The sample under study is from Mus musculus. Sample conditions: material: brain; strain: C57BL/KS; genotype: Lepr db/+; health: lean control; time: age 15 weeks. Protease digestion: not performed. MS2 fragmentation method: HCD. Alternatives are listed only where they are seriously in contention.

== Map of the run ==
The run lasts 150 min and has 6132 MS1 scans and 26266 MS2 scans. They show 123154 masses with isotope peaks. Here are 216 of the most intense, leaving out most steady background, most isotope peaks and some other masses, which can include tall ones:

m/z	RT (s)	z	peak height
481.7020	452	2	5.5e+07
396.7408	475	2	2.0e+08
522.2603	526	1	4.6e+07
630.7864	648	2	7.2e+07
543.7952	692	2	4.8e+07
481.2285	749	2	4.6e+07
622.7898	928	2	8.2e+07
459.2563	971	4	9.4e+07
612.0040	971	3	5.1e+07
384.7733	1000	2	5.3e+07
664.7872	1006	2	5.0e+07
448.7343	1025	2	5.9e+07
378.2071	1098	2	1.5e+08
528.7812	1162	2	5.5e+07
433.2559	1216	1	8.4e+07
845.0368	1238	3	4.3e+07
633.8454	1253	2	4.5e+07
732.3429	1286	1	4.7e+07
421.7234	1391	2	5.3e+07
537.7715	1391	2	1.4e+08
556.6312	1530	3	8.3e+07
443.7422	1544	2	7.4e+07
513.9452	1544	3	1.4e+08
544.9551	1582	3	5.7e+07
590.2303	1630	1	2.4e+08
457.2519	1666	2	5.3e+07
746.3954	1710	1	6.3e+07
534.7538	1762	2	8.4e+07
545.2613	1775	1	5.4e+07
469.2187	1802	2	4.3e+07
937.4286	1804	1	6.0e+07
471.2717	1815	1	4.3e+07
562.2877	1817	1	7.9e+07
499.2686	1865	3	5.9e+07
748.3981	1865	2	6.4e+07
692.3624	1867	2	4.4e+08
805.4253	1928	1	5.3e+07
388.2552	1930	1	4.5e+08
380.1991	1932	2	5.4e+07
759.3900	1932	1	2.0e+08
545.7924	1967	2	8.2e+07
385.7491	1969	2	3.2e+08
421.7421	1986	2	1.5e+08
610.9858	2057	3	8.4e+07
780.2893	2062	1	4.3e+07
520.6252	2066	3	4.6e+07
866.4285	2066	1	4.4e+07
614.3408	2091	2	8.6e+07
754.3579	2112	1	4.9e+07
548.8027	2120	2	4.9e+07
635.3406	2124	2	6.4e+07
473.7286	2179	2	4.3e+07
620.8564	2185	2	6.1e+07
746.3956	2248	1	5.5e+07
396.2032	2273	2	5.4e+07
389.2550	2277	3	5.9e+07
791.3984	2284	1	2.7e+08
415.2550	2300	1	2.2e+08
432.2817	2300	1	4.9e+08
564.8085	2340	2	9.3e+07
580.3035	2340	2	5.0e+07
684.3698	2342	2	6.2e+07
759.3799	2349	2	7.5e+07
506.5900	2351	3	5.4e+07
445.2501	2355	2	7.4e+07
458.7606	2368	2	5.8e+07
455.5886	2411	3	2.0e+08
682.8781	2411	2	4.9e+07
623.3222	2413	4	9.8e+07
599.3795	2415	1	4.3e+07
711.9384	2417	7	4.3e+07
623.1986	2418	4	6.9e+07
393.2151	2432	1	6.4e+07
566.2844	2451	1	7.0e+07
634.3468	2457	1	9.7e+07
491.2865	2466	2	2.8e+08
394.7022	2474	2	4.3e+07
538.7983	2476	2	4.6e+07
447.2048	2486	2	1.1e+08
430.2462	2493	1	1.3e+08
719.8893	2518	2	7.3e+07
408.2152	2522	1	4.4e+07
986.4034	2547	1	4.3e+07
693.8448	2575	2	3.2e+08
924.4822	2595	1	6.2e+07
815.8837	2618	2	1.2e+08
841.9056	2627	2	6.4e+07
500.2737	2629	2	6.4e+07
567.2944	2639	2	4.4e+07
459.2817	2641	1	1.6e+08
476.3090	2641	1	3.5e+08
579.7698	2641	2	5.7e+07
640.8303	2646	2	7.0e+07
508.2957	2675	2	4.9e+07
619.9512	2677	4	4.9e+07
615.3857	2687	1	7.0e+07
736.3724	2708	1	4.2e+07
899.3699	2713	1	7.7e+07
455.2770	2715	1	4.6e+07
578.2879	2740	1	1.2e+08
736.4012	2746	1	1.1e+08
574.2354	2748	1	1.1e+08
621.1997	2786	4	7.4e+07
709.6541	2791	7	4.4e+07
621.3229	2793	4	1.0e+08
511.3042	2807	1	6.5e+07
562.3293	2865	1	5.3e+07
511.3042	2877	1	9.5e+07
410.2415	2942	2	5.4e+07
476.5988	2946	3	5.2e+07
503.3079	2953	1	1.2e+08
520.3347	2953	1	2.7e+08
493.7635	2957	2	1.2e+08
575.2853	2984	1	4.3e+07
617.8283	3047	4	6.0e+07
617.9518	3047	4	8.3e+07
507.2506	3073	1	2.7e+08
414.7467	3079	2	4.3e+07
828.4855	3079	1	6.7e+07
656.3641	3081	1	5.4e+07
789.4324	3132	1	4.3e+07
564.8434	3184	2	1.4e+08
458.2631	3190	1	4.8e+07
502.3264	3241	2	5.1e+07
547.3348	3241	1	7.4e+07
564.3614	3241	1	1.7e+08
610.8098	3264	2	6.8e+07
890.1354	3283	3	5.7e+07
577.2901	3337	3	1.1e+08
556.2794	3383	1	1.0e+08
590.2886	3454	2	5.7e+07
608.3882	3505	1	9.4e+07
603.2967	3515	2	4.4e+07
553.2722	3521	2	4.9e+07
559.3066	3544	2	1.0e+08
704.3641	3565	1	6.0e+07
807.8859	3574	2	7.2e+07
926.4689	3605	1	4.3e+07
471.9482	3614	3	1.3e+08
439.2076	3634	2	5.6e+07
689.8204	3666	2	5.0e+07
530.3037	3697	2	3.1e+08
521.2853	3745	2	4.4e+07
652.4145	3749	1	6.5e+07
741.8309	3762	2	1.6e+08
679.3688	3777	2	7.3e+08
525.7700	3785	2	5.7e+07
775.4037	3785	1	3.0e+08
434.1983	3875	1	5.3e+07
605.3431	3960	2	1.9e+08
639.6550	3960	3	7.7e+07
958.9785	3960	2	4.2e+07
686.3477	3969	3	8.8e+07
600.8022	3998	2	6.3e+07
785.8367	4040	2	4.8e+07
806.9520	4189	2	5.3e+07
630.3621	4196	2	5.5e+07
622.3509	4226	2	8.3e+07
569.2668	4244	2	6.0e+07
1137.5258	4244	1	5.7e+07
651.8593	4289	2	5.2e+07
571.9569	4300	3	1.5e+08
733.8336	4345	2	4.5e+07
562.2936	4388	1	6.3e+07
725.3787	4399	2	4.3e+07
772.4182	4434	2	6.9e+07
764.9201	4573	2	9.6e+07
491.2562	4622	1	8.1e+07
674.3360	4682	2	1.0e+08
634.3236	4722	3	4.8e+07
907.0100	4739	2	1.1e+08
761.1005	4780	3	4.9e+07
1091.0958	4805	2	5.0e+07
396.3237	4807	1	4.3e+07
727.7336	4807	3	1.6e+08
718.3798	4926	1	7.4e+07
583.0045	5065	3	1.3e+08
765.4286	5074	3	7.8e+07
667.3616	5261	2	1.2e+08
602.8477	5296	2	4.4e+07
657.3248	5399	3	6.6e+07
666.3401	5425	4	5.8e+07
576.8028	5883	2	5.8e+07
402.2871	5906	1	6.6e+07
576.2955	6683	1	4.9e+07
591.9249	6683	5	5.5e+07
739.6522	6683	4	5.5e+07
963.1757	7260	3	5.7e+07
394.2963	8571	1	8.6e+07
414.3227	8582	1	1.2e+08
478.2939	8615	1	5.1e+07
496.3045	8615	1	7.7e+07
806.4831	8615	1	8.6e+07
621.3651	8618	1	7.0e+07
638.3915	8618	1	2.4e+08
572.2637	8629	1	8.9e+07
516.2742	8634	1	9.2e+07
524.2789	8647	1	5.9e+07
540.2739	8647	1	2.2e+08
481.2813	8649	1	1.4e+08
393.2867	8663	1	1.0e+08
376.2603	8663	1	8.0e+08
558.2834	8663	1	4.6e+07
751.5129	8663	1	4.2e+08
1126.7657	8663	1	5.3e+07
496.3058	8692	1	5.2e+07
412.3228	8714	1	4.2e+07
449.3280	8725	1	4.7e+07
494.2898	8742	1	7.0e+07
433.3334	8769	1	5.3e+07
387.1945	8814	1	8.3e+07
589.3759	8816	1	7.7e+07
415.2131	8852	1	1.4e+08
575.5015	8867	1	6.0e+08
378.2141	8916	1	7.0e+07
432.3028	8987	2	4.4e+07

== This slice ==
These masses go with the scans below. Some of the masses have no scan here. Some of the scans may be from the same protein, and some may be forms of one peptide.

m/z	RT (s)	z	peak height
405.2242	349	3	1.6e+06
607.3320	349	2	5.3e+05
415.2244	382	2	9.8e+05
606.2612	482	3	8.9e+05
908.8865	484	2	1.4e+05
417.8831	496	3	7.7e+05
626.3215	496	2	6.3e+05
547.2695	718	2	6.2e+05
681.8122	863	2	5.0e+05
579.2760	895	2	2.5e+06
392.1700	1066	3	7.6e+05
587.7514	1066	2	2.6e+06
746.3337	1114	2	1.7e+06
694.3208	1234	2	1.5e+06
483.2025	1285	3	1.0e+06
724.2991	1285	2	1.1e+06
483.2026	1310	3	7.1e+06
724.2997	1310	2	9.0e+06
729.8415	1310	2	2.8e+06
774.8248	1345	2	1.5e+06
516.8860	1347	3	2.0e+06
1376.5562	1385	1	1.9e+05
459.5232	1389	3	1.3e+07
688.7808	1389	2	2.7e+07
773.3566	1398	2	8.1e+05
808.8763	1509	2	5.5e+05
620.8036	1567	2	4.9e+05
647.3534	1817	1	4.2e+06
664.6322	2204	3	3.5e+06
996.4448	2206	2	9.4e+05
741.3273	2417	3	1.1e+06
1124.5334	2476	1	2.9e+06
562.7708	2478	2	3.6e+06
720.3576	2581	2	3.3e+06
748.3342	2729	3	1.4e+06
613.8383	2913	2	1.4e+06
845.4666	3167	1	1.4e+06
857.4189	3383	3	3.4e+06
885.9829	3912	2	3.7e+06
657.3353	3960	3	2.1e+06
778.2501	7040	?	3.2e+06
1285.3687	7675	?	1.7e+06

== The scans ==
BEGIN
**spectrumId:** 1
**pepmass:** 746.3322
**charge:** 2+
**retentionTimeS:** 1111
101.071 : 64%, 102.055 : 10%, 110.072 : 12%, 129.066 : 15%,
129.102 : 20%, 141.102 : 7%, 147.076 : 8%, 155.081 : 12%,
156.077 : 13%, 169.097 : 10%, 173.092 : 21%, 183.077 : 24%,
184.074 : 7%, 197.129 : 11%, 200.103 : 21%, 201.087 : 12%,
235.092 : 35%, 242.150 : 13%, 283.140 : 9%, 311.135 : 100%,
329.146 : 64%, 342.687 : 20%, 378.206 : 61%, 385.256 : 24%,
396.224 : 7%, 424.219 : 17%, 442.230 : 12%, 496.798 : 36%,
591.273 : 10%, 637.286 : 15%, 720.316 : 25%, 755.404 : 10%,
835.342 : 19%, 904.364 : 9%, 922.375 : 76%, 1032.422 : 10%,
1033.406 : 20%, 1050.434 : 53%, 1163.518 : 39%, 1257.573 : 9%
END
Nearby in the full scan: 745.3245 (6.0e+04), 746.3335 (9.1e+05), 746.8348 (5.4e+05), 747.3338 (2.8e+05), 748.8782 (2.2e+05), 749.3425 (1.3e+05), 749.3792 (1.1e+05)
Peak labels: 235.092 y2, 591.273 y5, 720.316 y6, 835.342 y7, 922.375 y8, 1050.434 y9, 1163.518 y10, 201.087 b2, 329.146 b3, 442.230 b4, 1257.573 b11, 904.364 y8-H2O, 1032.422 y9-H2O, 1033.406 y9-NH3, 637.286 y11-H2O++, 183.077 b2-H2O, 311.135 b3-H2O, 424.219 b4-H2O, 102.055 a1, 173.092 a2, 200.103 int(AQ), 242.150 int(QL), 101.071 imm. Q
Putative peptide: EAQLQSDEREATD, confident, 99%
From: DnaJ homolog subfamily C member 5 (Dnajc5, P60904)

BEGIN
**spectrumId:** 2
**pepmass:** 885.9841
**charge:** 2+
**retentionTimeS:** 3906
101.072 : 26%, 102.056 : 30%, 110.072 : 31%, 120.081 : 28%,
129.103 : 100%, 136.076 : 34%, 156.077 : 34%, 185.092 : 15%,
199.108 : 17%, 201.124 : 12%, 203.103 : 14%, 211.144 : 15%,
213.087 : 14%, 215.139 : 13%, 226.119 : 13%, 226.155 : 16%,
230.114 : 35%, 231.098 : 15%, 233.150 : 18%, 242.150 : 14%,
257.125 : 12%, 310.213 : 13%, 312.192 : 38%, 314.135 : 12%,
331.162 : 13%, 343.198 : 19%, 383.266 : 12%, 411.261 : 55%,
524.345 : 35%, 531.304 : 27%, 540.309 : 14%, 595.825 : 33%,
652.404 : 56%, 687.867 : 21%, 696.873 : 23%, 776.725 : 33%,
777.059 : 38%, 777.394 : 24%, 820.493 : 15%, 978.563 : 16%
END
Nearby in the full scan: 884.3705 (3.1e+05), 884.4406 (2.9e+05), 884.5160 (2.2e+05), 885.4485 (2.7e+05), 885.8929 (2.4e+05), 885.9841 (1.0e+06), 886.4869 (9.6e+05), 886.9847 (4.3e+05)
Peak labels: 233.150 y2, 199.108 b2, 312.192 b3, 411.261 b4, 524.345 b5, 652.404 b6, 820.493 b8, 978.563 b10, 102.056 y1-H2O, 215.139 y2-H2O, 343.198 y3-H2O, 383.266 a4, 230.114 int(ASA), 310.213 int(PIV), 331.162 int(TTQ), 101.072 imm. Q
Putative peptide: TPIVIQPASATETTQLT, confident, 99%
From: DnaJ homolog subfamily C member 5 (Dnajc5, P60904)

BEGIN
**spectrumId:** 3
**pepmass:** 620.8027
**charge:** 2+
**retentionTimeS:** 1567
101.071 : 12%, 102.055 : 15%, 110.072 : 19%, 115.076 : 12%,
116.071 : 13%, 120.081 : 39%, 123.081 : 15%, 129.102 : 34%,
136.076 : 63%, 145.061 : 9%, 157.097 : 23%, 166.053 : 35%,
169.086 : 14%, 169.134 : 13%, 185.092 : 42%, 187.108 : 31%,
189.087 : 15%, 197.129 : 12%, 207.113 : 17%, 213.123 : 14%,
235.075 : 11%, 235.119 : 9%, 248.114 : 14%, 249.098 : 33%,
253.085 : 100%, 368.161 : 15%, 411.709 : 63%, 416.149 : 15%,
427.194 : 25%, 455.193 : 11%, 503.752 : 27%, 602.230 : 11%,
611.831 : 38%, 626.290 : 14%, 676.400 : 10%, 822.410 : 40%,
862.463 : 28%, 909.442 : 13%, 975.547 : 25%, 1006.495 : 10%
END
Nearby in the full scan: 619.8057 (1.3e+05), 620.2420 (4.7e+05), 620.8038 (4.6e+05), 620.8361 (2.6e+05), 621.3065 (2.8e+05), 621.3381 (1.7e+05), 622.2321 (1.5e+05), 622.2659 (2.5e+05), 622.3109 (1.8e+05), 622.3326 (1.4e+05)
Peak labels: 427.194 y4, 626.290 y6, 822.410 y8, 411.709 y8++, 909.442 y9, 1006.495 y10, 503.752 y10++, 207.113 a2, 101.071 imm. Q, 110.072 imm. H, 120.081 imm. F
Putative peptide: FSPSPVAQPHSS, fairly confident, 90%
From: Phosphatidylinositol-binding clathrin assembly protein (Picalm, Q7M6Y3)

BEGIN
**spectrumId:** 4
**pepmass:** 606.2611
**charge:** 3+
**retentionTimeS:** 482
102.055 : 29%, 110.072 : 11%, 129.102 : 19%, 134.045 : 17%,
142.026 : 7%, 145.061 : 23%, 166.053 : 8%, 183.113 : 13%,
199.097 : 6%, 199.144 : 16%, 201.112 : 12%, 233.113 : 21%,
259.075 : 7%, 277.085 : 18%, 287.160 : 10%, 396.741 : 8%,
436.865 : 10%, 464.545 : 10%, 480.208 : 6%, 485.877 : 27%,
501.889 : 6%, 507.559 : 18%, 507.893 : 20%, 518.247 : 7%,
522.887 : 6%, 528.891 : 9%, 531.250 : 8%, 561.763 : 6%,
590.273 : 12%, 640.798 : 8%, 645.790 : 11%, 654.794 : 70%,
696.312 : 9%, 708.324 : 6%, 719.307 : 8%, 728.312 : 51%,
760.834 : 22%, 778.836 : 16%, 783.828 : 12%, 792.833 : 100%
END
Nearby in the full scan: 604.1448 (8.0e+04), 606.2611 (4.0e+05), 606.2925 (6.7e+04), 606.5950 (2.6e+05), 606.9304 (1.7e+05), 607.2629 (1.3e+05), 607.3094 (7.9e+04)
Peak labels: 134.045 y1, 233.113 y2, 518.247 b10++, 561.763 b11++, 590.273 b12++, 654.794 b13++, 728.312 b14++, 792.833 b15++, 645.790 b13-H2O++, 719.307 b14-H2O++, 783.828 b15-H2O++, 145.061 int(GS), 259.075 int(EM(+15.99)-H2O), 277.085 int(EM(+15.99)), 102.055 imm. E, 110.072 imm. H
Putative peptide: PPKGSSQHTDSGEM(+15.99)EVD, fairly confident, 90%
From: Heat shock 70 kDa protein 4L (Hspa4l, P48722)

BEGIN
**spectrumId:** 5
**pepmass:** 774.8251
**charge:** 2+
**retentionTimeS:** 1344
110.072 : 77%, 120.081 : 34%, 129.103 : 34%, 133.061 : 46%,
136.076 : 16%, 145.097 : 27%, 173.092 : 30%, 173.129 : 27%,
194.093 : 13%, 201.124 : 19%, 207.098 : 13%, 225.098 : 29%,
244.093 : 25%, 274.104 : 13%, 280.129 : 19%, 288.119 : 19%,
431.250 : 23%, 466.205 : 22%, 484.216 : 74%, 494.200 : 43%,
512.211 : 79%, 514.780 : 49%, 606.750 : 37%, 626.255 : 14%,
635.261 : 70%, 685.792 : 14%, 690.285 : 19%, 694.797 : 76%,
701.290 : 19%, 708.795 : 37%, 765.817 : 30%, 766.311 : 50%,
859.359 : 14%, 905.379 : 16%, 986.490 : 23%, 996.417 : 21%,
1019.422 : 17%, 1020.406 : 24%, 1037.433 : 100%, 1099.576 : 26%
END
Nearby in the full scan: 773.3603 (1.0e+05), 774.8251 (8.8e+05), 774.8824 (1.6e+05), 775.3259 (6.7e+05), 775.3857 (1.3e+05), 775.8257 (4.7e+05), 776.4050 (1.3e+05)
Peak labels: 133.061 y1, 280.129 y2, 690.285 y6, 1037.433 y9, 173.092 b2, 288.119 b3, 512.211 b5, 859.359 b8, 996.417 b9, 606.750 b11++, 635.261 b12++, 708.795 b13++, 1019.422 y9-H2O, 1020.406 y9-NH3, 494.200 b5-H2O, 626.255 b12-H2O++, 145.097 a2, 484.216 a5, 765.817 prec-H2O++, 766.311 prec-NH3++, 225.098 int(SH), 274.104 int(ADS), 701.290 int(PSYHTD), 110.072 imm. H, 120.081 imm. F, 136.076 imm. Y
Putative peptide: TADSHPSYHTDGFN, confident, 99%
From: DnaJ homolog subfamily C member 5 (Dnajc5, P60904)

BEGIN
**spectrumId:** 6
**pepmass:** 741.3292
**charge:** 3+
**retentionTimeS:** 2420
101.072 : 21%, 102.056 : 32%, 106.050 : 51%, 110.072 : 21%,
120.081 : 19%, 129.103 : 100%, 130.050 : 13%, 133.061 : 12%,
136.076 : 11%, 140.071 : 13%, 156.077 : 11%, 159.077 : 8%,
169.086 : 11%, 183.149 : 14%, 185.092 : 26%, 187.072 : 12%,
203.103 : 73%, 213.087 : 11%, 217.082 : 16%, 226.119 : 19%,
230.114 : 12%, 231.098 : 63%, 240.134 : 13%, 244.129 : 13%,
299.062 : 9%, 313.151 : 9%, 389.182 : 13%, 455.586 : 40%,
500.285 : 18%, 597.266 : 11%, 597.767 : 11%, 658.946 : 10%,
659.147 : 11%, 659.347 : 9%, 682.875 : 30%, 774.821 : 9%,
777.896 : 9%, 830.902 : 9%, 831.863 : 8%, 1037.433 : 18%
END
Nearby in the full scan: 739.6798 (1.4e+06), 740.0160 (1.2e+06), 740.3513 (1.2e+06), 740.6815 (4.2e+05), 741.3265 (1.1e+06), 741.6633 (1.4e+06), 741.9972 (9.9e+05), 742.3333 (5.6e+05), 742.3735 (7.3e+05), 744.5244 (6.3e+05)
Peak labels: 133.061 y1, 1037.433 y9, 774.821 y14++, 231.098 b2, 213.087 b2-H2O, 203.103 a2, 101.072 imm. Q, 102.056 imm. E, 110.072 imm. H, 120.081 imm. F, 136.076 imm. Y
Putative peptide: TETTQLTADSHPSYHTDGFN, tentative, 60%; else something unlisted, tentative, 40%
From: DnaJ homolog subfamily C member 5 (Dnajc5, P60904), if the peptide is right

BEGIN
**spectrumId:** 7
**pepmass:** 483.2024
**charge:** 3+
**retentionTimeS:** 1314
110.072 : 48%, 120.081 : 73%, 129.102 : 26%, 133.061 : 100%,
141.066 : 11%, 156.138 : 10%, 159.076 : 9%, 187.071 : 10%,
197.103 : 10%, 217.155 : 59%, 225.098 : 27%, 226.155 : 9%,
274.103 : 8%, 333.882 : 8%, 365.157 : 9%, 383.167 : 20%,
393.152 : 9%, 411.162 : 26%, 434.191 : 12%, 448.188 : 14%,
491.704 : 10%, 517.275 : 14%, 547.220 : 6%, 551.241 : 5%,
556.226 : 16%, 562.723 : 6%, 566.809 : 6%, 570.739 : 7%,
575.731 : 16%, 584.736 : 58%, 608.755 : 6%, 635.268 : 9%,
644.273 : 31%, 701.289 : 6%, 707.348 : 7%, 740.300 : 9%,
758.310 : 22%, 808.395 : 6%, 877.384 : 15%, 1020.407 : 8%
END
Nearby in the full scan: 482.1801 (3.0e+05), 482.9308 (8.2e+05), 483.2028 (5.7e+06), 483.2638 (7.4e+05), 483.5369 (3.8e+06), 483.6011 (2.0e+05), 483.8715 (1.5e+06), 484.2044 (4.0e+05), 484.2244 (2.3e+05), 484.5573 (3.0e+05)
Relative to scan 5, the neutral mass is about 101.05 Da lighter. Shared peaks include scan 5's y1. Moved by the same mass, divided by the ion's charge: that scan's b3 to 187.071 (b2 here), b5 to 411.162 (b4 here), b8 to 758.310 (b7 here), b11++ to 556.226 (b10++ here), b12++ to 584.736 (b11++ here).
Peak labels: 133.061 y1, 187.071 b2, 274.103 b3, 411.162 b4, 758.310 b7, 448.188 b8++, 556.226 b10++, 584.736 b11++, 1020.407 y9-NH3, 393.152 b4-H2O, 740.300 b7-H2O, 547.220 b10-H2O++, 575.731 b11-H2O++, 159.076 a2, 383.167 a4, 197.103 int(SH-CO), 225.098 int(SH), 701.289 int(PSYHTD), 110.072 imm. H, 120.081 imm. F
Putative peptide: ADSHPSYHTDGFN, confident, 99%
From: DnaJ homolog subfamily C member 5 (Dnajc5, P60904)

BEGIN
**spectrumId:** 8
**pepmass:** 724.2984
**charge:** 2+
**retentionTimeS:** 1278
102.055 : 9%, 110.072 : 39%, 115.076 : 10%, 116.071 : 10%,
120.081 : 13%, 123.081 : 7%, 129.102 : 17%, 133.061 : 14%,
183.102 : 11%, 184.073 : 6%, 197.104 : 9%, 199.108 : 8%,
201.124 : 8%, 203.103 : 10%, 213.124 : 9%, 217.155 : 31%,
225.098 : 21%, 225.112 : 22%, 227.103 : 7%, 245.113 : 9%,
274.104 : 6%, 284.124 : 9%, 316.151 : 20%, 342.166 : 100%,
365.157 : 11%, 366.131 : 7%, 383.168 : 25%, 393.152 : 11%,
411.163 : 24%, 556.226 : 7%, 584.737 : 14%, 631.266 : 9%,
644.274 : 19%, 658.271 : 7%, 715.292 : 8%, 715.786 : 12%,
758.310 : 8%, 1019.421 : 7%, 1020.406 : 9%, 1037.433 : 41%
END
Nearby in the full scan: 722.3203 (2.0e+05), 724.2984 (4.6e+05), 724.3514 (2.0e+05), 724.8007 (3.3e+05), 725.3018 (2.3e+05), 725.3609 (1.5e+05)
Same neutral mass as scan 7, in a different charge state. Recurring here: scan 7's b3, b4, b7, b10++, b11++ and y1.
Peak labels: 133.061 y1, 1037.433 y9, 631.266 y11++, 274.104 b3, 411.163 b4, 758.310 b7, 556.226 b10++, 584.737 b11++, 658.271 b12++, 1019.421 y9-H2O, 1020.406 y9-NH3, 393.152 b4-H2O, 383.168 a4, 715.292 prec-H2O++, 715.786 prec-NH3++, 110.072 imm. H, 120.081 imm. F
Putative peptide: ADSHPSYHTDGFN, confident, 99%
From: DnaJ homolog subfamily C member 5 (Dnajc5, P60904)

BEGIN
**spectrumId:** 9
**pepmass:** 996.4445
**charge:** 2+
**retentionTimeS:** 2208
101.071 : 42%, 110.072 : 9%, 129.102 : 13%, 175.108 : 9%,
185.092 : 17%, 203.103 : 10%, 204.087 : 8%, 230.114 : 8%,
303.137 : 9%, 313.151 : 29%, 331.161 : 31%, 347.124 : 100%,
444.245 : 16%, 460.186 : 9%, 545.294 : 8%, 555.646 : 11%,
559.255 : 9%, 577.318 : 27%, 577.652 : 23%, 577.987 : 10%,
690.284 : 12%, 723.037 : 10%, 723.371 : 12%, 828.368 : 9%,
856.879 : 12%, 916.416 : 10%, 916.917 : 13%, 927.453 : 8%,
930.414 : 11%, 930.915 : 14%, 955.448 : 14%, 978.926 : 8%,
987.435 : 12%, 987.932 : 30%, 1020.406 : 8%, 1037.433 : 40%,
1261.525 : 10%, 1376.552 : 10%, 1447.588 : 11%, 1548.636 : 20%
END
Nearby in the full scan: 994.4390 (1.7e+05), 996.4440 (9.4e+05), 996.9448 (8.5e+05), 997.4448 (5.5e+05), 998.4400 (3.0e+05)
Against scan 5, this peptide measures about 443.24 Da heavier. The peaks in common include scan 5's y6 and y9. Shifted by that mass, divided by the ion's charge: scan 5's b5 to 955.448 (b9 here), b11++ to 828.368 (b15++ here), b12++ to 856.879 (b16++ here), b13++ to 930.414 (b17++ here).
Peak labels: 690.284 y6, 1037.433 y9, 1261.525 y11, 1376.552 y12, 1447.588 y13, 1548.636 y14, 203.103 b2, 331.161 b3, 444.245 b4, 545.294 b5, 955.448 b9, 828.368 b15++, 856.879 b16++, 930.414 b17++, 1020.406 y9-NH3, 185.092 b2-H2O, 313.151 b3-H2O, 175.108 a2, 927.453 a9, 987.435 prec-H2O++, 987.932 prec-NH3++, 230.114 int(TQ), 101.071 imm. Q, 110.072 imm. H, 930.915 b17++ 13C
Putative peptide: TTQLTADSHPSYHTDGFN, confident, 99%
From: DnaJ homolog subfamily C member 5 (Dnajc5, P60904)

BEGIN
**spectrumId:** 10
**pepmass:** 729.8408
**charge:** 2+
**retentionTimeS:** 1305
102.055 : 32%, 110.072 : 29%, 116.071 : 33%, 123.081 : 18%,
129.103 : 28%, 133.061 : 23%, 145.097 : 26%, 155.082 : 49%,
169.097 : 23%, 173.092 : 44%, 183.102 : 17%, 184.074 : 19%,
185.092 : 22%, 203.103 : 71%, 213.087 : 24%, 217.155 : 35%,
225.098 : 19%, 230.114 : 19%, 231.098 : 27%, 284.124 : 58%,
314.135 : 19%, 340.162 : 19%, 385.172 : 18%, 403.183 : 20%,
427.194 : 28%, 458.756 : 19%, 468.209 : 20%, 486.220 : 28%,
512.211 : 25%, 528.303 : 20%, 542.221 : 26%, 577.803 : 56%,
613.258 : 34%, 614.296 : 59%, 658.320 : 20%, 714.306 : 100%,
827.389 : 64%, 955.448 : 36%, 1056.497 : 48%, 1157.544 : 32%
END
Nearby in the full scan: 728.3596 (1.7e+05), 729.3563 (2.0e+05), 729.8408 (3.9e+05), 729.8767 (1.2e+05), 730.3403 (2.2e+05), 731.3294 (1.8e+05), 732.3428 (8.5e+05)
Peak labels: 203.103 y2, 340.162 y3, 427.194 y4, 542.221 y5, 613.258 y6, 714.306 y7, 827.389 y8, 955.448 y9, 1056.497 y10, 1157.544 y11, 173.092 b2, 403.183 b4, 185.092 y2-H2O, 155.082 b2-H2O, 284.124 b3-H2O, 385.172 b4-H2O, 486.220 b5-H2O, 145.097 a2, 213.087 int(TE-H2O), 225.098 int(SH), 230.114 int(TQ), 231.098 int(TE), 102.055 imm. E, 110.072 imm. H
Putative peptide: ATETTQLTADSHPS, confident, 99%
From: DnaJ homolog subfamily C member 5 (Dnajc5, P60904)

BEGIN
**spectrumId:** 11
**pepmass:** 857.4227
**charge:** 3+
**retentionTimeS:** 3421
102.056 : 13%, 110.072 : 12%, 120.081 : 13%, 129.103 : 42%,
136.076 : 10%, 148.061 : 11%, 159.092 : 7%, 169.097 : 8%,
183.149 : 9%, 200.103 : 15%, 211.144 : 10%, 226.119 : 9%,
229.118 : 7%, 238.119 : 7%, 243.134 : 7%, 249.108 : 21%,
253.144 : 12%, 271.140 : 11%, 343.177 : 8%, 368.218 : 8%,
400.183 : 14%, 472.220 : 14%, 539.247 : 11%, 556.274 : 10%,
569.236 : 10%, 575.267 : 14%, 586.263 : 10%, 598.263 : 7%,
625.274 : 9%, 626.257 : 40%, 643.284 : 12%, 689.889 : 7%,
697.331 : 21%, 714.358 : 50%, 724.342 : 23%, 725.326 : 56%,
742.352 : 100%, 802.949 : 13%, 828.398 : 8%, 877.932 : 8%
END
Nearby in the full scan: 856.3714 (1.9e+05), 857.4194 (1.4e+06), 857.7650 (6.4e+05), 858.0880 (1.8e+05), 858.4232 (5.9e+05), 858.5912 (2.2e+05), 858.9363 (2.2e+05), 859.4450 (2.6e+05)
Peak labels: 148.061 y1, 249.108 y2, 575.267 y6, 200.103 b2, 828.398 b15++, 877.932 b16++, 102.056 imm. E
Putative peptide: AQLQSDEREATDTPIVIQPASATE, fairly confident, 90%
From: DnaJ homolog subfamily C member 5 (Dnajc5, P60904)

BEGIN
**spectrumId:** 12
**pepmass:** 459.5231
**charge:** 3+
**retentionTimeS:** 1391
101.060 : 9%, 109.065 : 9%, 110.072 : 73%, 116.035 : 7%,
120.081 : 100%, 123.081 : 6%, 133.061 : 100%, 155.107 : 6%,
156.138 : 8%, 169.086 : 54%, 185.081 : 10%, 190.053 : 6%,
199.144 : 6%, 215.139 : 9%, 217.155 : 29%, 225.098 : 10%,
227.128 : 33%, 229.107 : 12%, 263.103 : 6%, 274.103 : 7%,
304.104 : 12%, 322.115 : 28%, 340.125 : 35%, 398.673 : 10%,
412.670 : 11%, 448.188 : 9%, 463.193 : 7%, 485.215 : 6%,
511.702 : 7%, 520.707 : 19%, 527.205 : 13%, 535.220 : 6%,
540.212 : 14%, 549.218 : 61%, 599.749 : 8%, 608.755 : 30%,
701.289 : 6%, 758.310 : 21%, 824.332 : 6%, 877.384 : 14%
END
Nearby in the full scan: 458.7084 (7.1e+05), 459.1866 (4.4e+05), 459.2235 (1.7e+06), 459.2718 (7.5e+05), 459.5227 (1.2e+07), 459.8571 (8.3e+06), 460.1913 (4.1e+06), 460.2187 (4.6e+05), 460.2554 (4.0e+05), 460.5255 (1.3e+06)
Compared with scan 8, this peptide measures about 71.03 Da lighter. The peaks in common include that scan's y1. Moved by the same mass, divided by the ion's charge: that scan's b4 to 340.125 (b3 here), b10++ to 520.707 (b9++ here), b11++ to 549.218 (b10++ here).
Peak labels: 133.061 y1, 340.125 b3, 824.332 b7, 412.670 b7++, 463.193 b8++, 520.707 b9++, 549.218 b10++, 116.035 y1-NH3, 263.103 y2-NH3, 535.220 y5-H2O, 322.115 b3-H2O, 511.702 b9-H2O++, 540.212 b10-H2O++, 225.098 int(SH), 274.103 int(TDG), 485.215 int(HPSY), 701.289 int(PSYHTD), 110.072 imm. H, 120.081 imm. F
Putative peptide: DSHPSYHTDGFN, confident, 99%
From: DnaJ homolog subfamily C member 5 (Dnajc5, P60904)

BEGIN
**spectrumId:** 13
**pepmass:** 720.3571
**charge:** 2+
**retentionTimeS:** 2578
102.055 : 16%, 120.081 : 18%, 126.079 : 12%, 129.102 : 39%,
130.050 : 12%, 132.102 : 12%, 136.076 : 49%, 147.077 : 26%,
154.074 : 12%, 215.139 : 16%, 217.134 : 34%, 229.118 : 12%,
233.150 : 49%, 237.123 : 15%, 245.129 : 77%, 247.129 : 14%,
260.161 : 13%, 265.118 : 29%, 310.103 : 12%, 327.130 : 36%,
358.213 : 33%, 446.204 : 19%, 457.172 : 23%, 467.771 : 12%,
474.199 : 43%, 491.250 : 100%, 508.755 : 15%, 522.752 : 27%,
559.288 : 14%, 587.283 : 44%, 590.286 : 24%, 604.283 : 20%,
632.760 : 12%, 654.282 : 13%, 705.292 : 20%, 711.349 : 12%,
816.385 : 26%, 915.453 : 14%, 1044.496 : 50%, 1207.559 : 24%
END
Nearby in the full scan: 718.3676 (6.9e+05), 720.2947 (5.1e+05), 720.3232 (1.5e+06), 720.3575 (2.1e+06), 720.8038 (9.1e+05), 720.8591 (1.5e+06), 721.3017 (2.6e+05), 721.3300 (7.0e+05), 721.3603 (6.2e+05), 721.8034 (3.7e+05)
Peak labels: 132.102 y1, 233.150 y2, 130.050 b1, 816.385 b7, 915.453 b8, 1044.496 b9, 522.752 b9++, 1207.559 b10, 604.283 b10++, 215.139 y2-H2O, 102.055 a1, 711.349 prec-H2O++, 136.076 imm. Y
Putative peptide: (+42.01)-SRKASEDVEYTL, confident, 98%
From: Proton myo-inositol cotransporter (Slc2a13, Q3UHK1)

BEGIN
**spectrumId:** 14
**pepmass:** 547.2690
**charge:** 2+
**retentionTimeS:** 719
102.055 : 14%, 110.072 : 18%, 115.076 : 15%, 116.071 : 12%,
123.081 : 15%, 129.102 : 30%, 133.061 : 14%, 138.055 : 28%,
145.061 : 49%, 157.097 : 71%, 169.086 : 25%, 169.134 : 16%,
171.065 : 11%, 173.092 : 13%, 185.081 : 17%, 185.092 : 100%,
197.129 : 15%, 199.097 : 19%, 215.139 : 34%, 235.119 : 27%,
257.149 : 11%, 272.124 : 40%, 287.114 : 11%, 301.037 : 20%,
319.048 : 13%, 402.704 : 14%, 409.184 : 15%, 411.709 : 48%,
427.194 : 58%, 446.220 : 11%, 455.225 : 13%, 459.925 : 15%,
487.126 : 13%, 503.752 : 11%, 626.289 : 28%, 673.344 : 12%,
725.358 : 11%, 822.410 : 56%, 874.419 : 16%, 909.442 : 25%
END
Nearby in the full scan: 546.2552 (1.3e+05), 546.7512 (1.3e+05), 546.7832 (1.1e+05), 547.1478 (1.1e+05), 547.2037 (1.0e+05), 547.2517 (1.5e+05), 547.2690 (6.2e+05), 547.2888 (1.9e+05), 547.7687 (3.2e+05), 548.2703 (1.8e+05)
Relative to scan 3, the neutral mass is about 147.07 Da lighter. Recurring here: that scan's y4, y6, y8, y8++, y9 and y10++.
Peak labels: 427.194 y4, 626.289 y6, 725.358 y7, 822.410 y8, 411.709 y8++, 909.442 y9, 455.225 y9++, 503.752 y10++, 185.092 b2, 272.124 b3, 409.184 y4-H2O, 402.704 y8-H2O++, 446.220 y9-H2O++, 157.097 a2, 169.134 int(PV-CO), 197.129 int(PV), 235.119 int(PH), 110.072 imm. H
Putative peptide: SPSPVAQPHSS, confident, 99%
From: Phosphatidylinositol-binding clathrin assembly protein (Picalm, Q7M6Y3)

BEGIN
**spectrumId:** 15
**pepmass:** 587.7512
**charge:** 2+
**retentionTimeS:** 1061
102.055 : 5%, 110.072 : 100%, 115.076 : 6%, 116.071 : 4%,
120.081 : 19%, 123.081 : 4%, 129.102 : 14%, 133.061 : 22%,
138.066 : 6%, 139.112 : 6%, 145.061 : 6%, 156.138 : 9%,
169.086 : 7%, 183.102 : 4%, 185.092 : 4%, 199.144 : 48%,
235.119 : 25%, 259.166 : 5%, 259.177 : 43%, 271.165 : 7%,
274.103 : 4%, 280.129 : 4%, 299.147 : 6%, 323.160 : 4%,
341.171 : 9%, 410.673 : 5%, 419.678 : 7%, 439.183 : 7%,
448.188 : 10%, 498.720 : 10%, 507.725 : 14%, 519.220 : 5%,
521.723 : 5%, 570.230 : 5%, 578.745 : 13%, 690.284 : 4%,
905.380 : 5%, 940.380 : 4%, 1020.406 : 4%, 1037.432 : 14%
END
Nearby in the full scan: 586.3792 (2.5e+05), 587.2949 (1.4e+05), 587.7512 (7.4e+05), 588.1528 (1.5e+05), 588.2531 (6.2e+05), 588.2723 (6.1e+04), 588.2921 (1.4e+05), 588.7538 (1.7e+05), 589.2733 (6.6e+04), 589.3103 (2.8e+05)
Relative to scan 12, this peptide measures about 202.06 Da lighter. Recurring here: scan 12's y1. Moved by the same mass, divided by the ion's charge: scan 12's b9++ to 419.678 (b7++ here), b10++ to 448.188 (b8++ here).
Peak labels: 133.061 y1, 280.129 y2, 690.284 y6, 940.380 y8, 1037.432 y9, 519.220 y9++, 235.119 b2, 419.678 b7++, 448.188 b8++, 521.723 b9++, 1020.406 y9-NH3, 410.673 b7-H2O++, 439.183 b8-H2O++, 578.745 prec-H2O++, 185.092 int(PS), 274.103 int(TDG), 110.072 imm. H, 120.081 imm. F
Putative peptide: HPSYHTDGFN, confident, 99%
From: DnaJ homolog subfamily C member 5 (Dnajc5, P60904)

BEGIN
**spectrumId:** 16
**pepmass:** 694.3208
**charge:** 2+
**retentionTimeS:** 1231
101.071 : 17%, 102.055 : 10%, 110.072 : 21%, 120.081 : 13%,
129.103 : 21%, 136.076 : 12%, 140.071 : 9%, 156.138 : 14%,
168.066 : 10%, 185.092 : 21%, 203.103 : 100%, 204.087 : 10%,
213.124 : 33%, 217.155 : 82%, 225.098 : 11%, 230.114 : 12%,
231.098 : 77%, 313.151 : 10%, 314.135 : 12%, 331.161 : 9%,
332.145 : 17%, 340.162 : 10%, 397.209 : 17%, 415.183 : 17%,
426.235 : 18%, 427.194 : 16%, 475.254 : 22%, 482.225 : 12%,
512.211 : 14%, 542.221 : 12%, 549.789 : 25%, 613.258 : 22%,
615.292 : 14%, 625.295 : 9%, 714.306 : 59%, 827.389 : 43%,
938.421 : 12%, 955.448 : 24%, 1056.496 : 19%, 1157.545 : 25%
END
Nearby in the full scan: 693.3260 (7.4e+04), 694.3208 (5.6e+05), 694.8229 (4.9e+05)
Relative to scan 10, this peptide measures about 71.04 Da lighter. Recurring here: scan 10's y4, y5, y6, y7, y8, y9, y10 and y11. Moved by the same mass: scan 10's b4 to 332.145 (b3 here).
Peak labels: 203.103 y2, 340.162 y3, 427.194 y4, 542.221 y5, 613.258 y6, 714.306 y7, 827.389 y8, 955.448 y9, 1056.496 y10, 1157.545 y11, 231.098 b2, 332.145 b3, 185.092 y2-H2O, 938.421 y9-NH3, 314.135 b3-H2O, 415.183 b4-H2O, 225.098 int(SH), 230.114 int(TQ), 313.151 int(TTQ-H2O), 331.161 int(TTQ), 101.071 imm. Q, 102.055 imm. E, 110.072 imm. H
Putative peptide: TETTQLTADSHPS, confident, 99%
From: DnaJ homolog subfamily C member 5 (Dnajc5, P60904)

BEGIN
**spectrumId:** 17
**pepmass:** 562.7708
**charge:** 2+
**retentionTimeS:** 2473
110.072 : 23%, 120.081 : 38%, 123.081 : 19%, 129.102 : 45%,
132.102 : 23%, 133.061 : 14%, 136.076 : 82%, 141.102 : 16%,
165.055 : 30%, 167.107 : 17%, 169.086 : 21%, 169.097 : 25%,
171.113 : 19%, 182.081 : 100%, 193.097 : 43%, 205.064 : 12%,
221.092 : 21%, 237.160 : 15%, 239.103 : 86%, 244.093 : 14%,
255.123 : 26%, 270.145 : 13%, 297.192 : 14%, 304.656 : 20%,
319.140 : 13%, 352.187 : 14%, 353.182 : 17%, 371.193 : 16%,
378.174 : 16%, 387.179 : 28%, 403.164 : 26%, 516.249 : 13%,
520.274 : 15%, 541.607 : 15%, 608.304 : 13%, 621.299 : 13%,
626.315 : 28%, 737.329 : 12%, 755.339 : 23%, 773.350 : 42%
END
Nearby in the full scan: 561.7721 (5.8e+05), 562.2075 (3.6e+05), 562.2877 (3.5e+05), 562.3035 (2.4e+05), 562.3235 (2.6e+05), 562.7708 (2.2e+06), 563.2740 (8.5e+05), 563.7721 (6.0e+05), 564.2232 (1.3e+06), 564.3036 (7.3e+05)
Peak labels: 182.081 y1, 239.103 y2, 352.187 y3, 169.097 b2, 270.145 b3, 371.193 b4, 626.315 b7, 773.350 b8, 221.092 y2-H2O, 353.182 b4-H2O, 608.304 b7-H2O, 755.339 b8-H2O, 141.102 a2, 171.113 int(IG), 205.064 int(GM(+15.99)), 403.164 int(PTGM(+15.99)), 516.249 int(PTGM(+15.99)I), 136.076 imm. Y
Putative peptide: PATTPTGM(+15.99)IGY, confident, 99%
From: Phosphatidylinositol-binding clathrin assembly protein (Picalm, Q7M6Y3)

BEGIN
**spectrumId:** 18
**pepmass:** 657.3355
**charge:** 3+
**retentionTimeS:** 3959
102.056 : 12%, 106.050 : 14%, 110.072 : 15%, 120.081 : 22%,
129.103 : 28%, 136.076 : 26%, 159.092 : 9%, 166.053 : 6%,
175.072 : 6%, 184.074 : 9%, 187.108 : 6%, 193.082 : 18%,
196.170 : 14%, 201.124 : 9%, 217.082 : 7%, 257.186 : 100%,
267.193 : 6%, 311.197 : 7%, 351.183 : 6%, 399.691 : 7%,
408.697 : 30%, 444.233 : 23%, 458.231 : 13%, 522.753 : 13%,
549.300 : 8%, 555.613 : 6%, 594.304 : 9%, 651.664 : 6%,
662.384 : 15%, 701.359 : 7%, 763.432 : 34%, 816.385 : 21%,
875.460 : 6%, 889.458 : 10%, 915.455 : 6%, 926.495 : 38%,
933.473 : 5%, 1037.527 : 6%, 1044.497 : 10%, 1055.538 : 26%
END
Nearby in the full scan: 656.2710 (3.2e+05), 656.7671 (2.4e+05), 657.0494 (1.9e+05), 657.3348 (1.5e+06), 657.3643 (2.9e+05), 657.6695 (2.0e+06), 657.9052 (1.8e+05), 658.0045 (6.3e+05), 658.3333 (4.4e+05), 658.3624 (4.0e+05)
Compared with scan 13, this peptide measures about 530.29 Da heavier. The peaks in common include that scan's b7, b8, b9 and b9++. Shifted by that mass: that scan's y1 to 662.384 (y6 here), y2 to 763.432 (y7 here).
Peak labels: 106.050 y1, 193.082 y2, 549.300 y5, 662.384 y6, 763.432 y7, 926.495 y8, 1055.538 y9, 701.359 b6, 351.183 b6++, 816.385 b7, 408.697 b7++, 915.455 b8, 458.231 b8++, 1044.497 b9, 522.753 b9++, 889.458 b15++, 175.072 y2-H2O, 1037.527 y9-H2O, 399.691 b7-H2O++, 102.056 a1, 651.664 prec-NH3+++, 201.124 int(SL), 217.082 int(SE), 136.076 imm. Y
Putative peptide: (+42.01)-SRKASEDVEYTLRSLSS, confident, 99%
From: Proton myo-inositol cotransporter (Slc2a13, Q3UHK1)

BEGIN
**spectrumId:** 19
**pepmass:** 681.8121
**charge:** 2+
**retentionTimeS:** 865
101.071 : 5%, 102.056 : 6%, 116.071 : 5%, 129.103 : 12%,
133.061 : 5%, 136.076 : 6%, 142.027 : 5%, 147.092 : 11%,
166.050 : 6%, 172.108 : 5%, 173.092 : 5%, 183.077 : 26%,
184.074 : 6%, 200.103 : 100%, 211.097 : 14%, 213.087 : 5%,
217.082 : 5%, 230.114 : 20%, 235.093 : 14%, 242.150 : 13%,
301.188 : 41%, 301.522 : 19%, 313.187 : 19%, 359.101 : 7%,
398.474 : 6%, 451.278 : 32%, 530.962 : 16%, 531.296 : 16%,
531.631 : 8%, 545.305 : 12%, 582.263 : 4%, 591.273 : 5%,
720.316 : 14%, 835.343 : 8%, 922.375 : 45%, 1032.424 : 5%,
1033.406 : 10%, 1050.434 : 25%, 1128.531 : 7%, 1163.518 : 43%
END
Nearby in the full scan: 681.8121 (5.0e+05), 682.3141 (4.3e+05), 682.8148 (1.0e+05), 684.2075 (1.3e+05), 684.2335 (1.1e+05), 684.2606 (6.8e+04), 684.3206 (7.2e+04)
Compared with scan 1, the neutral mass is about 129.04 Da lighter. Shared peaks include scan 1's y2, y5, y6, y7, y8, y9 and y10. Shifted by that mass: that scan's b3 to 200.103 (b2 here), b4 to 313.187 (b3 here), b11 to 1128.531 (b10 here).
Peak labels: 235.093 y2, 591.273 y5, 720.316 y6, 835.343 y7, 922.375 y8, 1050.434 y9, 1163.518 y10, 582.263 y10++, 200.103 b2, 313.187 b3, 1128.531 b10, 217.082 y2-H2O, 1032.424 y9-H2O, 1033.406 y9-NH3, 183.077 b2-NH3, 172.108 a2, 173.092 int(AT), 242.150 int(QL), 101.071 imm. Q, 102.056 imm. E
Putative peptide: AQLQSDEREATD, confident, 99%
From: DnaJ homolog subfamily C member 5 (Dnajc5, P60904)

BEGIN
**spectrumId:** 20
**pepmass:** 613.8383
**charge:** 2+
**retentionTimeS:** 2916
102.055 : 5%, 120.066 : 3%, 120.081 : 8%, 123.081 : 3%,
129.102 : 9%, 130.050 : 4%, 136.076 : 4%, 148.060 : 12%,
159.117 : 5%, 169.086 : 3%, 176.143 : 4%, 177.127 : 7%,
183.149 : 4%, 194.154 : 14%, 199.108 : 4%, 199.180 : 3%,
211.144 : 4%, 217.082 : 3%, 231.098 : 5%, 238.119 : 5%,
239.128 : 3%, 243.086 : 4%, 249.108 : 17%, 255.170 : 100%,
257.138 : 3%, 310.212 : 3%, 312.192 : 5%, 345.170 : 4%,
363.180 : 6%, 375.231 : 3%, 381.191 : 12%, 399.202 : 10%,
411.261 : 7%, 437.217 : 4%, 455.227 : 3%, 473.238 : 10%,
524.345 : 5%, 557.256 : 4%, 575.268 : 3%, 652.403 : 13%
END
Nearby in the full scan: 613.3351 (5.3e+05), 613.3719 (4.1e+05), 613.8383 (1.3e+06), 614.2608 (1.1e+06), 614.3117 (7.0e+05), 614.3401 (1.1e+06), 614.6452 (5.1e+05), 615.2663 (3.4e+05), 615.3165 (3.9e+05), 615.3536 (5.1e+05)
Relative to scan 2, this peptide measures about 544.29 Da lighter. Recurring here: that scan's b2, b3, b4, b5 and b6.
Peak labels: 148.060 y1, 249.108 y2, 575.268 y6, 199.108 b2, 312.192 b3, 411.261 b4, 524.345 b5, 652.403 b6, 130.050 y1-H2O, 231.098 y2-H2O, 557.256 y6-H2O, 310.212 int(PIV), 102.055 imm. E
Putative peptide: TPIVIQPASATE, confident, 99%
From: DnaJ homolog subfamily C member 5 (Dnajc5, P60904)

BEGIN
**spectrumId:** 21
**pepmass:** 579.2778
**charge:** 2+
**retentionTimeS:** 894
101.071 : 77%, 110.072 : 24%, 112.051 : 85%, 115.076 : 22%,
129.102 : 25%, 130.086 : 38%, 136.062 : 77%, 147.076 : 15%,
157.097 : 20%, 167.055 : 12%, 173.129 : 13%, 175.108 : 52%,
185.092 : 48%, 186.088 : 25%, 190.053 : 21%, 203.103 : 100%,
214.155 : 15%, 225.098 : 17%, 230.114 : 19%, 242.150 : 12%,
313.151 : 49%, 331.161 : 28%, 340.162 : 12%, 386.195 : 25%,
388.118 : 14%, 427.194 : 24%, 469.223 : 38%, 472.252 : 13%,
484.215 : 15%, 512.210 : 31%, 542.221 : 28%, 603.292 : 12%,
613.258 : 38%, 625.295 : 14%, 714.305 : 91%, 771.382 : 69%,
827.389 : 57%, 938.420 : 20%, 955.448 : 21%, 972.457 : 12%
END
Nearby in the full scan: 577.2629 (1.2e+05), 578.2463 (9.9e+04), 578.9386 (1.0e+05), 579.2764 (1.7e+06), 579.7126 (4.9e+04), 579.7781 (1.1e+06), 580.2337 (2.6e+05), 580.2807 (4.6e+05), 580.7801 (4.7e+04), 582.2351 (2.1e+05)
Compared with scan 16, the neutral mass is about 230.09 Da lighter. Recurring here: that scan's y3, y4, y5, y6, y7 and y8.
Peak labels: 340.162 y3, 427.194 y4, 542.221 y5, 613.258 y6, 714.305 y7, 827.389 y8, 203.103 b2, 331.161 b3, 955.448 b9, 185.092 b2-H2O, 313.151 b3-H2O, 938.420 b9-NH3, 469.223 b9-H2O++, 175.108 a2, 214.155 int(QL-CO), 225.098 int(SH), 230.114 int(TQ), 242.150 int(QL), 101.071 imm. Q, 110.072 imm. H
Putative peptide: TTQLTADSHPS, confident, 99%
From: DnaJ homolog subfamily C member 5 (Dnajc5, P60904)

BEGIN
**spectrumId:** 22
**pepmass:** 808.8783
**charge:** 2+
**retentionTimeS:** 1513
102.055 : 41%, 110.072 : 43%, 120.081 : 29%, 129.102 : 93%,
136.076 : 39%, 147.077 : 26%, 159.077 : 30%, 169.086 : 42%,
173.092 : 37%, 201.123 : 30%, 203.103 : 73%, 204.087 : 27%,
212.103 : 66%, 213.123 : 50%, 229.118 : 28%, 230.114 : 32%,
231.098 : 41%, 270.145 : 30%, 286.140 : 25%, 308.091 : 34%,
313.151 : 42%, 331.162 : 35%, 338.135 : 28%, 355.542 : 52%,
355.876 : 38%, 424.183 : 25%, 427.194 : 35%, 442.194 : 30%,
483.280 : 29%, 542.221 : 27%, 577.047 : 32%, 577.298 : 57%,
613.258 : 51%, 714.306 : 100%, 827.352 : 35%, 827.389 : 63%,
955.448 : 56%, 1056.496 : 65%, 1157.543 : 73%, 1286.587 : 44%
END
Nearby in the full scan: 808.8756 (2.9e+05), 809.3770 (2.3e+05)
Compared with scan 10, the neutral mass is about 158.08 Da heavier. Shared peaks include scan 10's y4, y5, y6, y7, y8, y9, y10 and y11. Moved by the same mass: that scan's b2 to 331.162 (b4 here).
Peak labels: 203.103 y2, 427.194 y4, 542.221 y5, 613.258 y6, 714.306 y7, 827.389 y8, 955.448 y9, 1056.496 y10, 1157.543 y11, 1286.587 y12, 159.077 b2, 230.114 b3, 331.162 b4, 212.103 b3-H2O, 313.151 b4-H2O, 442.194 b5-H2O, 173.092 int(AT), 231.098 int(TE), 102.055 imm. E, 110.072 imm. H
Putative peptide: ASATETTQLTADSHPS, confident, 99%
From: DnaJ homolog subfamily C member 5 (Dnajc5, P60904)

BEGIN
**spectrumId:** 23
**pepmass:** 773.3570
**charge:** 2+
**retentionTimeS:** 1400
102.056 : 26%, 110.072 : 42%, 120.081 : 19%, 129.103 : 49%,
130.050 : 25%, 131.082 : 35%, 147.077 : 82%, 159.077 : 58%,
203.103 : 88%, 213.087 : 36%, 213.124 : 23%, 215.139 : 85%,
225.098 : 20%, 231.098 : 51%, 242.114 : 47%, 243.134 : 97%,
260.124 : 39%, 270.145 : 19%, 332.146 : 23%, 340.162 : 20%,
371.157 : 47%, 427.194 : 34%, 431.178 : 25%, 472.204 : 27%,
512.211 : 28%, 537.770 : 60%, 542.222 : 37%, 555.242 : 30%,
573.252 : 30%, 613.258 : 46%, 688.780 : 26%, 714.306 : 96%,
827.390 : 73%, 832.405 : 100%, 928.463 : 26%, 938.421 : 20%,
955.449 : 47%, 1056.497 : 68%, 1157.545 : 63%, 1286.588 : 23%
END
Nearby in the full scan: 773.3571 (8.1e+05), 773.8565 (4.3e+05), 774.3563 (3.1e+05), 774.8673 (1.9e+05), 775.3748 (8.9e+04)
Compared with scan 22, the neutral mass is about 71.04 Da lighter. Recurring here: that scan's y5, y6, y7, y8, y9, y10, y11 and y12. Shifted by that mass: that scan's b3 to 159.077 (b2 here), b4 to 260.124 (b3 here).
Peak labels: 203.103 y2, 340.162 y3, 427.194 y4, 542.222 y5, 613.258 y6, 714.306 y7, 827.390 y8, 955.449 y9, 1056.497 y10, 1157.545 y11, 1286.588 y12, 159.077 b2, 260.124 b3, 832.405 b8, 938.421 y9-NH3, 242.114 b3-H2O, 371.157 b4-H2O, 472.204 b5-H2O, 573.252 b6-H2O, 131.082 a2, 213.087 int(TE-H2O), 215.139 int(LT), 225.098 int(SH), 231.098 int(TE), 332.146 int(TET), 102.056 imm. E, 110.072 imm. H
Putative peptide: SATETTQLTADSHPS, confident, 99%
From: DnaJ homolog subfamily C member 5 (Dnajc5, P60904)

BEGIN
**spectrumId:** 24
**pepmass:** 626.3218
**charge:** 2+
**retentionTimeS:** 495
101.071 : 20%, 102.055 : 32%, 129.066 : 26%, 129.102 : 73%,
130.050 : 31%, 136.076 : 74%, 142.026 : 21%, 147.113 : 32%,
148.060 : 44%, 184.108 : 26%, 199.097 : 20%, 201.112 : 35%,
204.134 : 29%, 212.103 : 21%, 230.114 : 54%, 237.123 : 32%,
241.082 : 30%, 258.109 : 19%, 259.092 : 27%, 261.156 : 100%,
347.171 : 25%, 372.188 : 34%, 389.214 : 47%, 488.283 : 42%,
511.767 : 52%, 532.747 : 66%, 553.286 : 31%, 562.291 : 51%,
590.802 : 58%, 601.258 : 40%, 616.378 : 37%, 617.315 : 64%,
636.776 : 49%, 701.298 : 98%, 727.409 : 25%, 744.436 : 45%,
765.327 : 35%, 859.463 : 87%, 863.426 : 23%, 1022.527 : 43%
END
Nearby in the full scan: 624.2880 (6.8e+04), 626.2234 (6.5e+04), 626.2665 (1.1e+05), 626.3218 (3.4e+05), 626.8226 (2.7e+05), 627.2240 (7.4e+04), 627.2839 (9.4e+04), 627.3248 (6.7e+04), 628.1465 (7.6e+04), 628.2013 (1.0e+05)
Peak labels: 147.113 y1, 204.134 y2, 261.156 y3, 389.214 y4, 488.283 y5, 616.378 y6, 744.436 y7, 859.463 y8, 1022.527 y9, 511.767 y9++, 562.291 y10++, 590.802 y11++, 129.066 b2, 230.114 b3, 863.426 b8, 129.102 y1-H2O, 372.188 y4-NH3, 727.409 y7-NH3, 553.286 y10-H2O++, 212.103 b3-H2O, 101.071 a2, 617.315 prec-H2O++, 136.076 imm. Y
Putative peptide: AGTYDQKVQGGK, confident, 99%
From: Tubulin polymerization-promoting protein (Tppp, Q7TQD2)

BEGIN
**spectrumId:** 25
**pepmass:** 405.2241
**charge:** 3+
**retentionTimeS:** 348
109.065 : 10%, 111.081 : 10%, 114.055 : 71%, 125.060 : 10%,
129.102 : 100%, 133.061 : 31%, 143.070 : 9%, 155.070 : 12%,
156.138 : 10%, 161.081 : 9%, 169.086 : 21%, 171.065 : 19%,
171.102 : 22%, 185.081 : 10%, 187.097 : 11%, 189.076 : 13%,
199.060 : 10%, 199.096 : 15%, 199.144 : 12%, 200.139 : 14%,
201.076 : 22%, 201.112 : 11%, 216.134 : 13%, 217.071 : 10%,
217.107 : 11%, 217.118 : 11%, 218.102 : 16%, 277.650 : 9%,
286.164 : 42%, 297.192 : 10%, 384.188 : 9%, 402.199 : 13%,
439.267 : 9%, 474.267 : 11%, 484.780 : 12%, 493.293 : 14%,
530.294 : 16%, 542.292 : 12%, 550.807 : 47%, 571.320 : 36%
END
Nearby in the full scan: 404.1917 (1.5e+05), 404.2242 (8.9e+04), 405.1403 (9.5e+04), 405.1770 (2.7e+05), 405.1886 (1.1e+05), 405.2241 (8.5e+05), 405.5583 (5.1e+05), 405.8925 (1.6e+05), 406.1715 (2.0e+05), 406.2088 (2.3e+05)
Peak labels: 133.061 y1, 474.267 y5, 571.320 y6, 286.164 y6++, 493.293 y10++, 550.807 y11++, 114.055 b1, 277.650 y6-NH3++, 484.780 y10-NH3++, 542.292 y11-NH3++, 297.192 int(AKP), 402.199 int(DSKA), 439.267 int(PAKAA)
Putative peptide: (+42.01)-ADSKAKPAKAAN, fairly confident, 90%
From: Tubulin polymerization-promoting protein (Tppp, Q7TQD2)

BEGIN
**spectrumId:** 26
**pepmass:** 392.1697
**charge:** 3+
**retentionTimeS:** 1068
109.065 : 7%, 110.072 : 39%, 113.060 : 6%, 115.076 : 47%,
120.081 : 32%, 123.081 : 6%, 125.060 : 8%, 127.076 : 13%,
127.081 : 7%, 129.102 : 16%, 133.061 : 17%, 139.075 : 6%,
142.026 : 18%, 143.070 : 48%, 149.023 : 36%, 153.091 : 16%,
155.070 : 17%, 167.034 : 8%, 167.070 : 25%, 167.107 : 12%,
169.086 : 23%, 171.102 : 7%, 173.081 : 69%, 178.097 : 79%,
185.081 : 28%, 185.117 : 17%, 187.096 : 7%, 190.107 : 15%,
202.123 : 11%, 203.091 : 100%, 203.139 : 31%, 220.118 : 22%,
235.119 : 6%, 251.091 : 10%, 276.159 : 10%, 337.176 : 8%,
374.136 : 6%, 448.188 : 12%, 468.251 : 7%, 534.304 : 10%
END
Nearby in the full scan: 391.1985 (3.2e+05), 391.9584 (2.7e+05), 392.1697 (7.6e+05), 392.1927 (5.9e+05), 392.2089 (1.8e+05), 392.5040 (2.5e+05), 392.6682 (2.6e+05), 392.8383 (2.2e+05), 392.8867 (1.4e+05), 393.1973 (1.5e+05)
The same neutral mass as scan 15, at another charge and at about the same time. The peaks in common include scan 15's b2, b8++ and y1.
Peak labels: 133.061 y1, 235.119 b2, 448.188 b8++, 110.072 imm. H, 120.081 imm. F
Putative peptide: HPSYHTDGFN, fairly confident, 90%
From: DnaJ homolog subfamily C member 5 (Dnajc5, P60904)

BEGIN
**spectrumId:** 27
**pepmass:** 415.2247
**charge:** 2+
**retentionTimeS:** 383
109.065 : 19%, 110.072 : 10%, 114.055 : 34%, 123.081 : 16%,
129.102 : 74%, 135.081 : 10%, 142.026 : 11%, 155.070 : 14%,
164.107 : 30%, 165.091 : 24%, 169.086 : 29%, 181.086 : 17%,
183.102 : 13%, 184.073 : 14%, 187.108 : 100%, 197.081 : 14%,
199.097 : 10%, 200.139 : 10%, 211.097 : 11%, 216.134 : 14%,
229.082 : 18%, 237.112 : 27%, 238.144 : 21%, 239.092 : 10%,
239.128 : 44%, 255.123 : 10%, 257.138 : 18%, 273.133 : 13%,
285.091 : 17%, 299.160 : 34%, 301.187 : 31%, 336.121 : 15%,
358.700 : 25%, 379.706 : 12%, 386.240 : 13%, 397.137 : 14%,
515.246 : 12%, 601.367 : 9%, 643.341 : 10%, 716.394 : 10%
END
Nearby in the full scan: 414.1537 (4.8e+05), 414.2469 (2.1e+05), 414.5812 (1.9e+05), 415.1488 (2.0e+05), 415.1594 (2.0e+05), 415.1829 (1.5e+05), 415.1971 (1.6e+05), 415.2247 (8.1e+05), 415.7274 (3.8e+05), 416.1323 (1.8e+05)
Relative to scan 25, this peptide measures about 384.22 Da lighter. Shared peaks include scan 25's b1. Moved by the same mass, divided by the ion's charge: that scan's y6 to 187.108 (y2 here), y10++ to 301.187 (y6++ here), y11++ to 358.700 (y7++ here).
Peak labels: 187.108 y2, 386.240 y4, 601.367 y6, 301.187 y6++, 716.394 y7, 358.700 y7++, 114.055 b1, 229.082 b2, 515.246 b5, 643.341 b6
Putative peptide: (+42.01)-ADSKAKPA, confident, 99%
From: Tubulin polymerization-promoting protein (Tppp, Q7TQD2)

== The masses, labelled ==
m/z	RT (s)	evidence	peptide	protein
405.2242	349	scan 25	(+42.01)-ADSKAKPAKAAN	Tppp
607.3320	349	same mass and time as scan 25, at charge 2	(+42.01)-ADSKAKPAKAAN	Tppp
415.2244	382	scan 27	(+42.01)-ADSKAKPA	Tppp
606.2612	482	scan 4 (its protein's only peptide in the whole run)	PPKGSSQHTDSGEM(+15.99)EVD	Hspa4l (rests on one peptide)
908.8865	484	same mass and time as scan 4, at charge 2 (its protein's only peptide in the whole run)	PPKGSSQHTDSGEM(+15.99)EVD	Hspa4l (rests on one peptide)
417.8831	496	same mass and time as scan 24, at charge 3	AGTYDQKVQGGK	Tppp
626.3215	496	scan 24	AGTYDQKVQGGK	Tppp
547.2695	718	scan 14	SPSPVAQPHSS	Picalm
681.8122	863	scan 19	AQLQSDEREATD	Dnajc5
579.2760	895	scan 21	TTQLTADSHPS	Dnajc5
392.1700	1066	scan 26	HPSYHTDGFN	Dnajc5
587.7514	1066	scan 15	HPSYHTDGFN	Dnajc5
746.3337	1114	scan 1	EAQLQSDEREATD	Dnajc5
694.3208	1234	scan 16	TETTQLTADSHPS	Dnajc5
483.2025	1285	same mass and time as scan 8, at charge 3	ADSHPSYHTDGFN	Dnajc5
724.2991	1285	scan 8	ADSHPSYHTDGFN	Dnajc5
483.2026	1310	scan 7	ADSHPSYHTDGFN	Dnajc5
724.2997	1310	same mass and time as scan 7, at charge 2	ADSHPSYHTDGFN	Dnajc5
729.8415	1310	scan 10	ATETTQLTADSHPS	Dnajc5
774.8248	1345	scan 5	TADSHPSYHTDGFN	Dnajc5
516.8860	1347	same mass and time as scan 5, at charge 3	TADSHPSYHTDGFN	Dnajc5
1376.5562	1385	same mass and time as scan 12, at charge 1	DSHPSYHTDGFN	Dnajc5
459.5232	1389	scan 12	DSHPSYHTDGFN	Dnajc5
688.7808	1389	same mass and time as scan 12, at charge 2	DSHPSYHTDGFN	Dnajc5
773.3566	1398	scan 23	SATETTQLTADSHPS	Dnajc5
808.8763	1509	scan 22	ASATETTQLTADSHPS	Dnajc5
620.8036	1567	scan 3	FSPSPVAQPHSS	Picalm
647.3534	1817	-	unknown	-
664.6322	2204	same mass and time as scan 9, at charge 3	TTQLTADSHPSYHTDGFN	Dnajc5
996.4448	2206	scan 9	TTQLTADSHPSYHTDGFN	Dnajc5
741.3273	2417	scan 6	TETTQLTADSHPSYHTDGFN (uncertain)	Dnajc5, if the peptide is right
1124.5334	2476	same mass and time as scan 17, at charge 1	PATTPTGM(+15.99)IGY	Picalm
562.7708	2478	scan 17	PATTPTGM(+15.99)IGY	Picalm
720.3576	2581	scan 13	(+42.01)-SRKASEDVEYTL	Slc2a13
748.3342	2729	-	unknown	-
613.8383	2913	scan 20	TPIVIQPASATE	Dnajc5
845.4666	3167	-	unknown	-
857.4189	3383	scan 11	AQLQSDEREATDTPIVIQPASATE	Dnajc5
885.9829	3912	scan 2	TPIVIQPASATETTQLT	Dnajc5
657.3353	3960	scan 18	(+42.01)-SRKASEDVEYTLRSLSS	Slc2a13
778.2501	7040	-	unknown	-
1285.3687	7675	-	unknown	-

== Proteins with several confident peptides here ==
- Scans 1, 2, 5, 7, 8, 9, 10, 11, 12, 15, 16, 19, 20, 21, 22, 23 and 26: 15 peptides of DnaJ homolog subfamily C member 5 (Dnajc5, P60904). These scans cover residues 156-198 of its 198 residues. Scan 6 may belong here too.
- Scans 3, 14 and 17: 3 peptides of Phosphatidylinositol-binding clathrin assembly protein (Picalm, Q7M6Y3). These scans cover residues 471-482 and 609-619 of its 660 residues.
- Scans 13 and 18: 2 peptides of Proton myo-inositol cotransporter (Slc2a13, Q3UHK1). These scans cover residues 2-18 of its 637 residues.
- Scans 24, 25 and 27: 3 peptides of Tubulin polymerization-promoting protein (Tppp, Q7TQD2). These scans cover residues 2-13 and 207-218 of its 218 residues.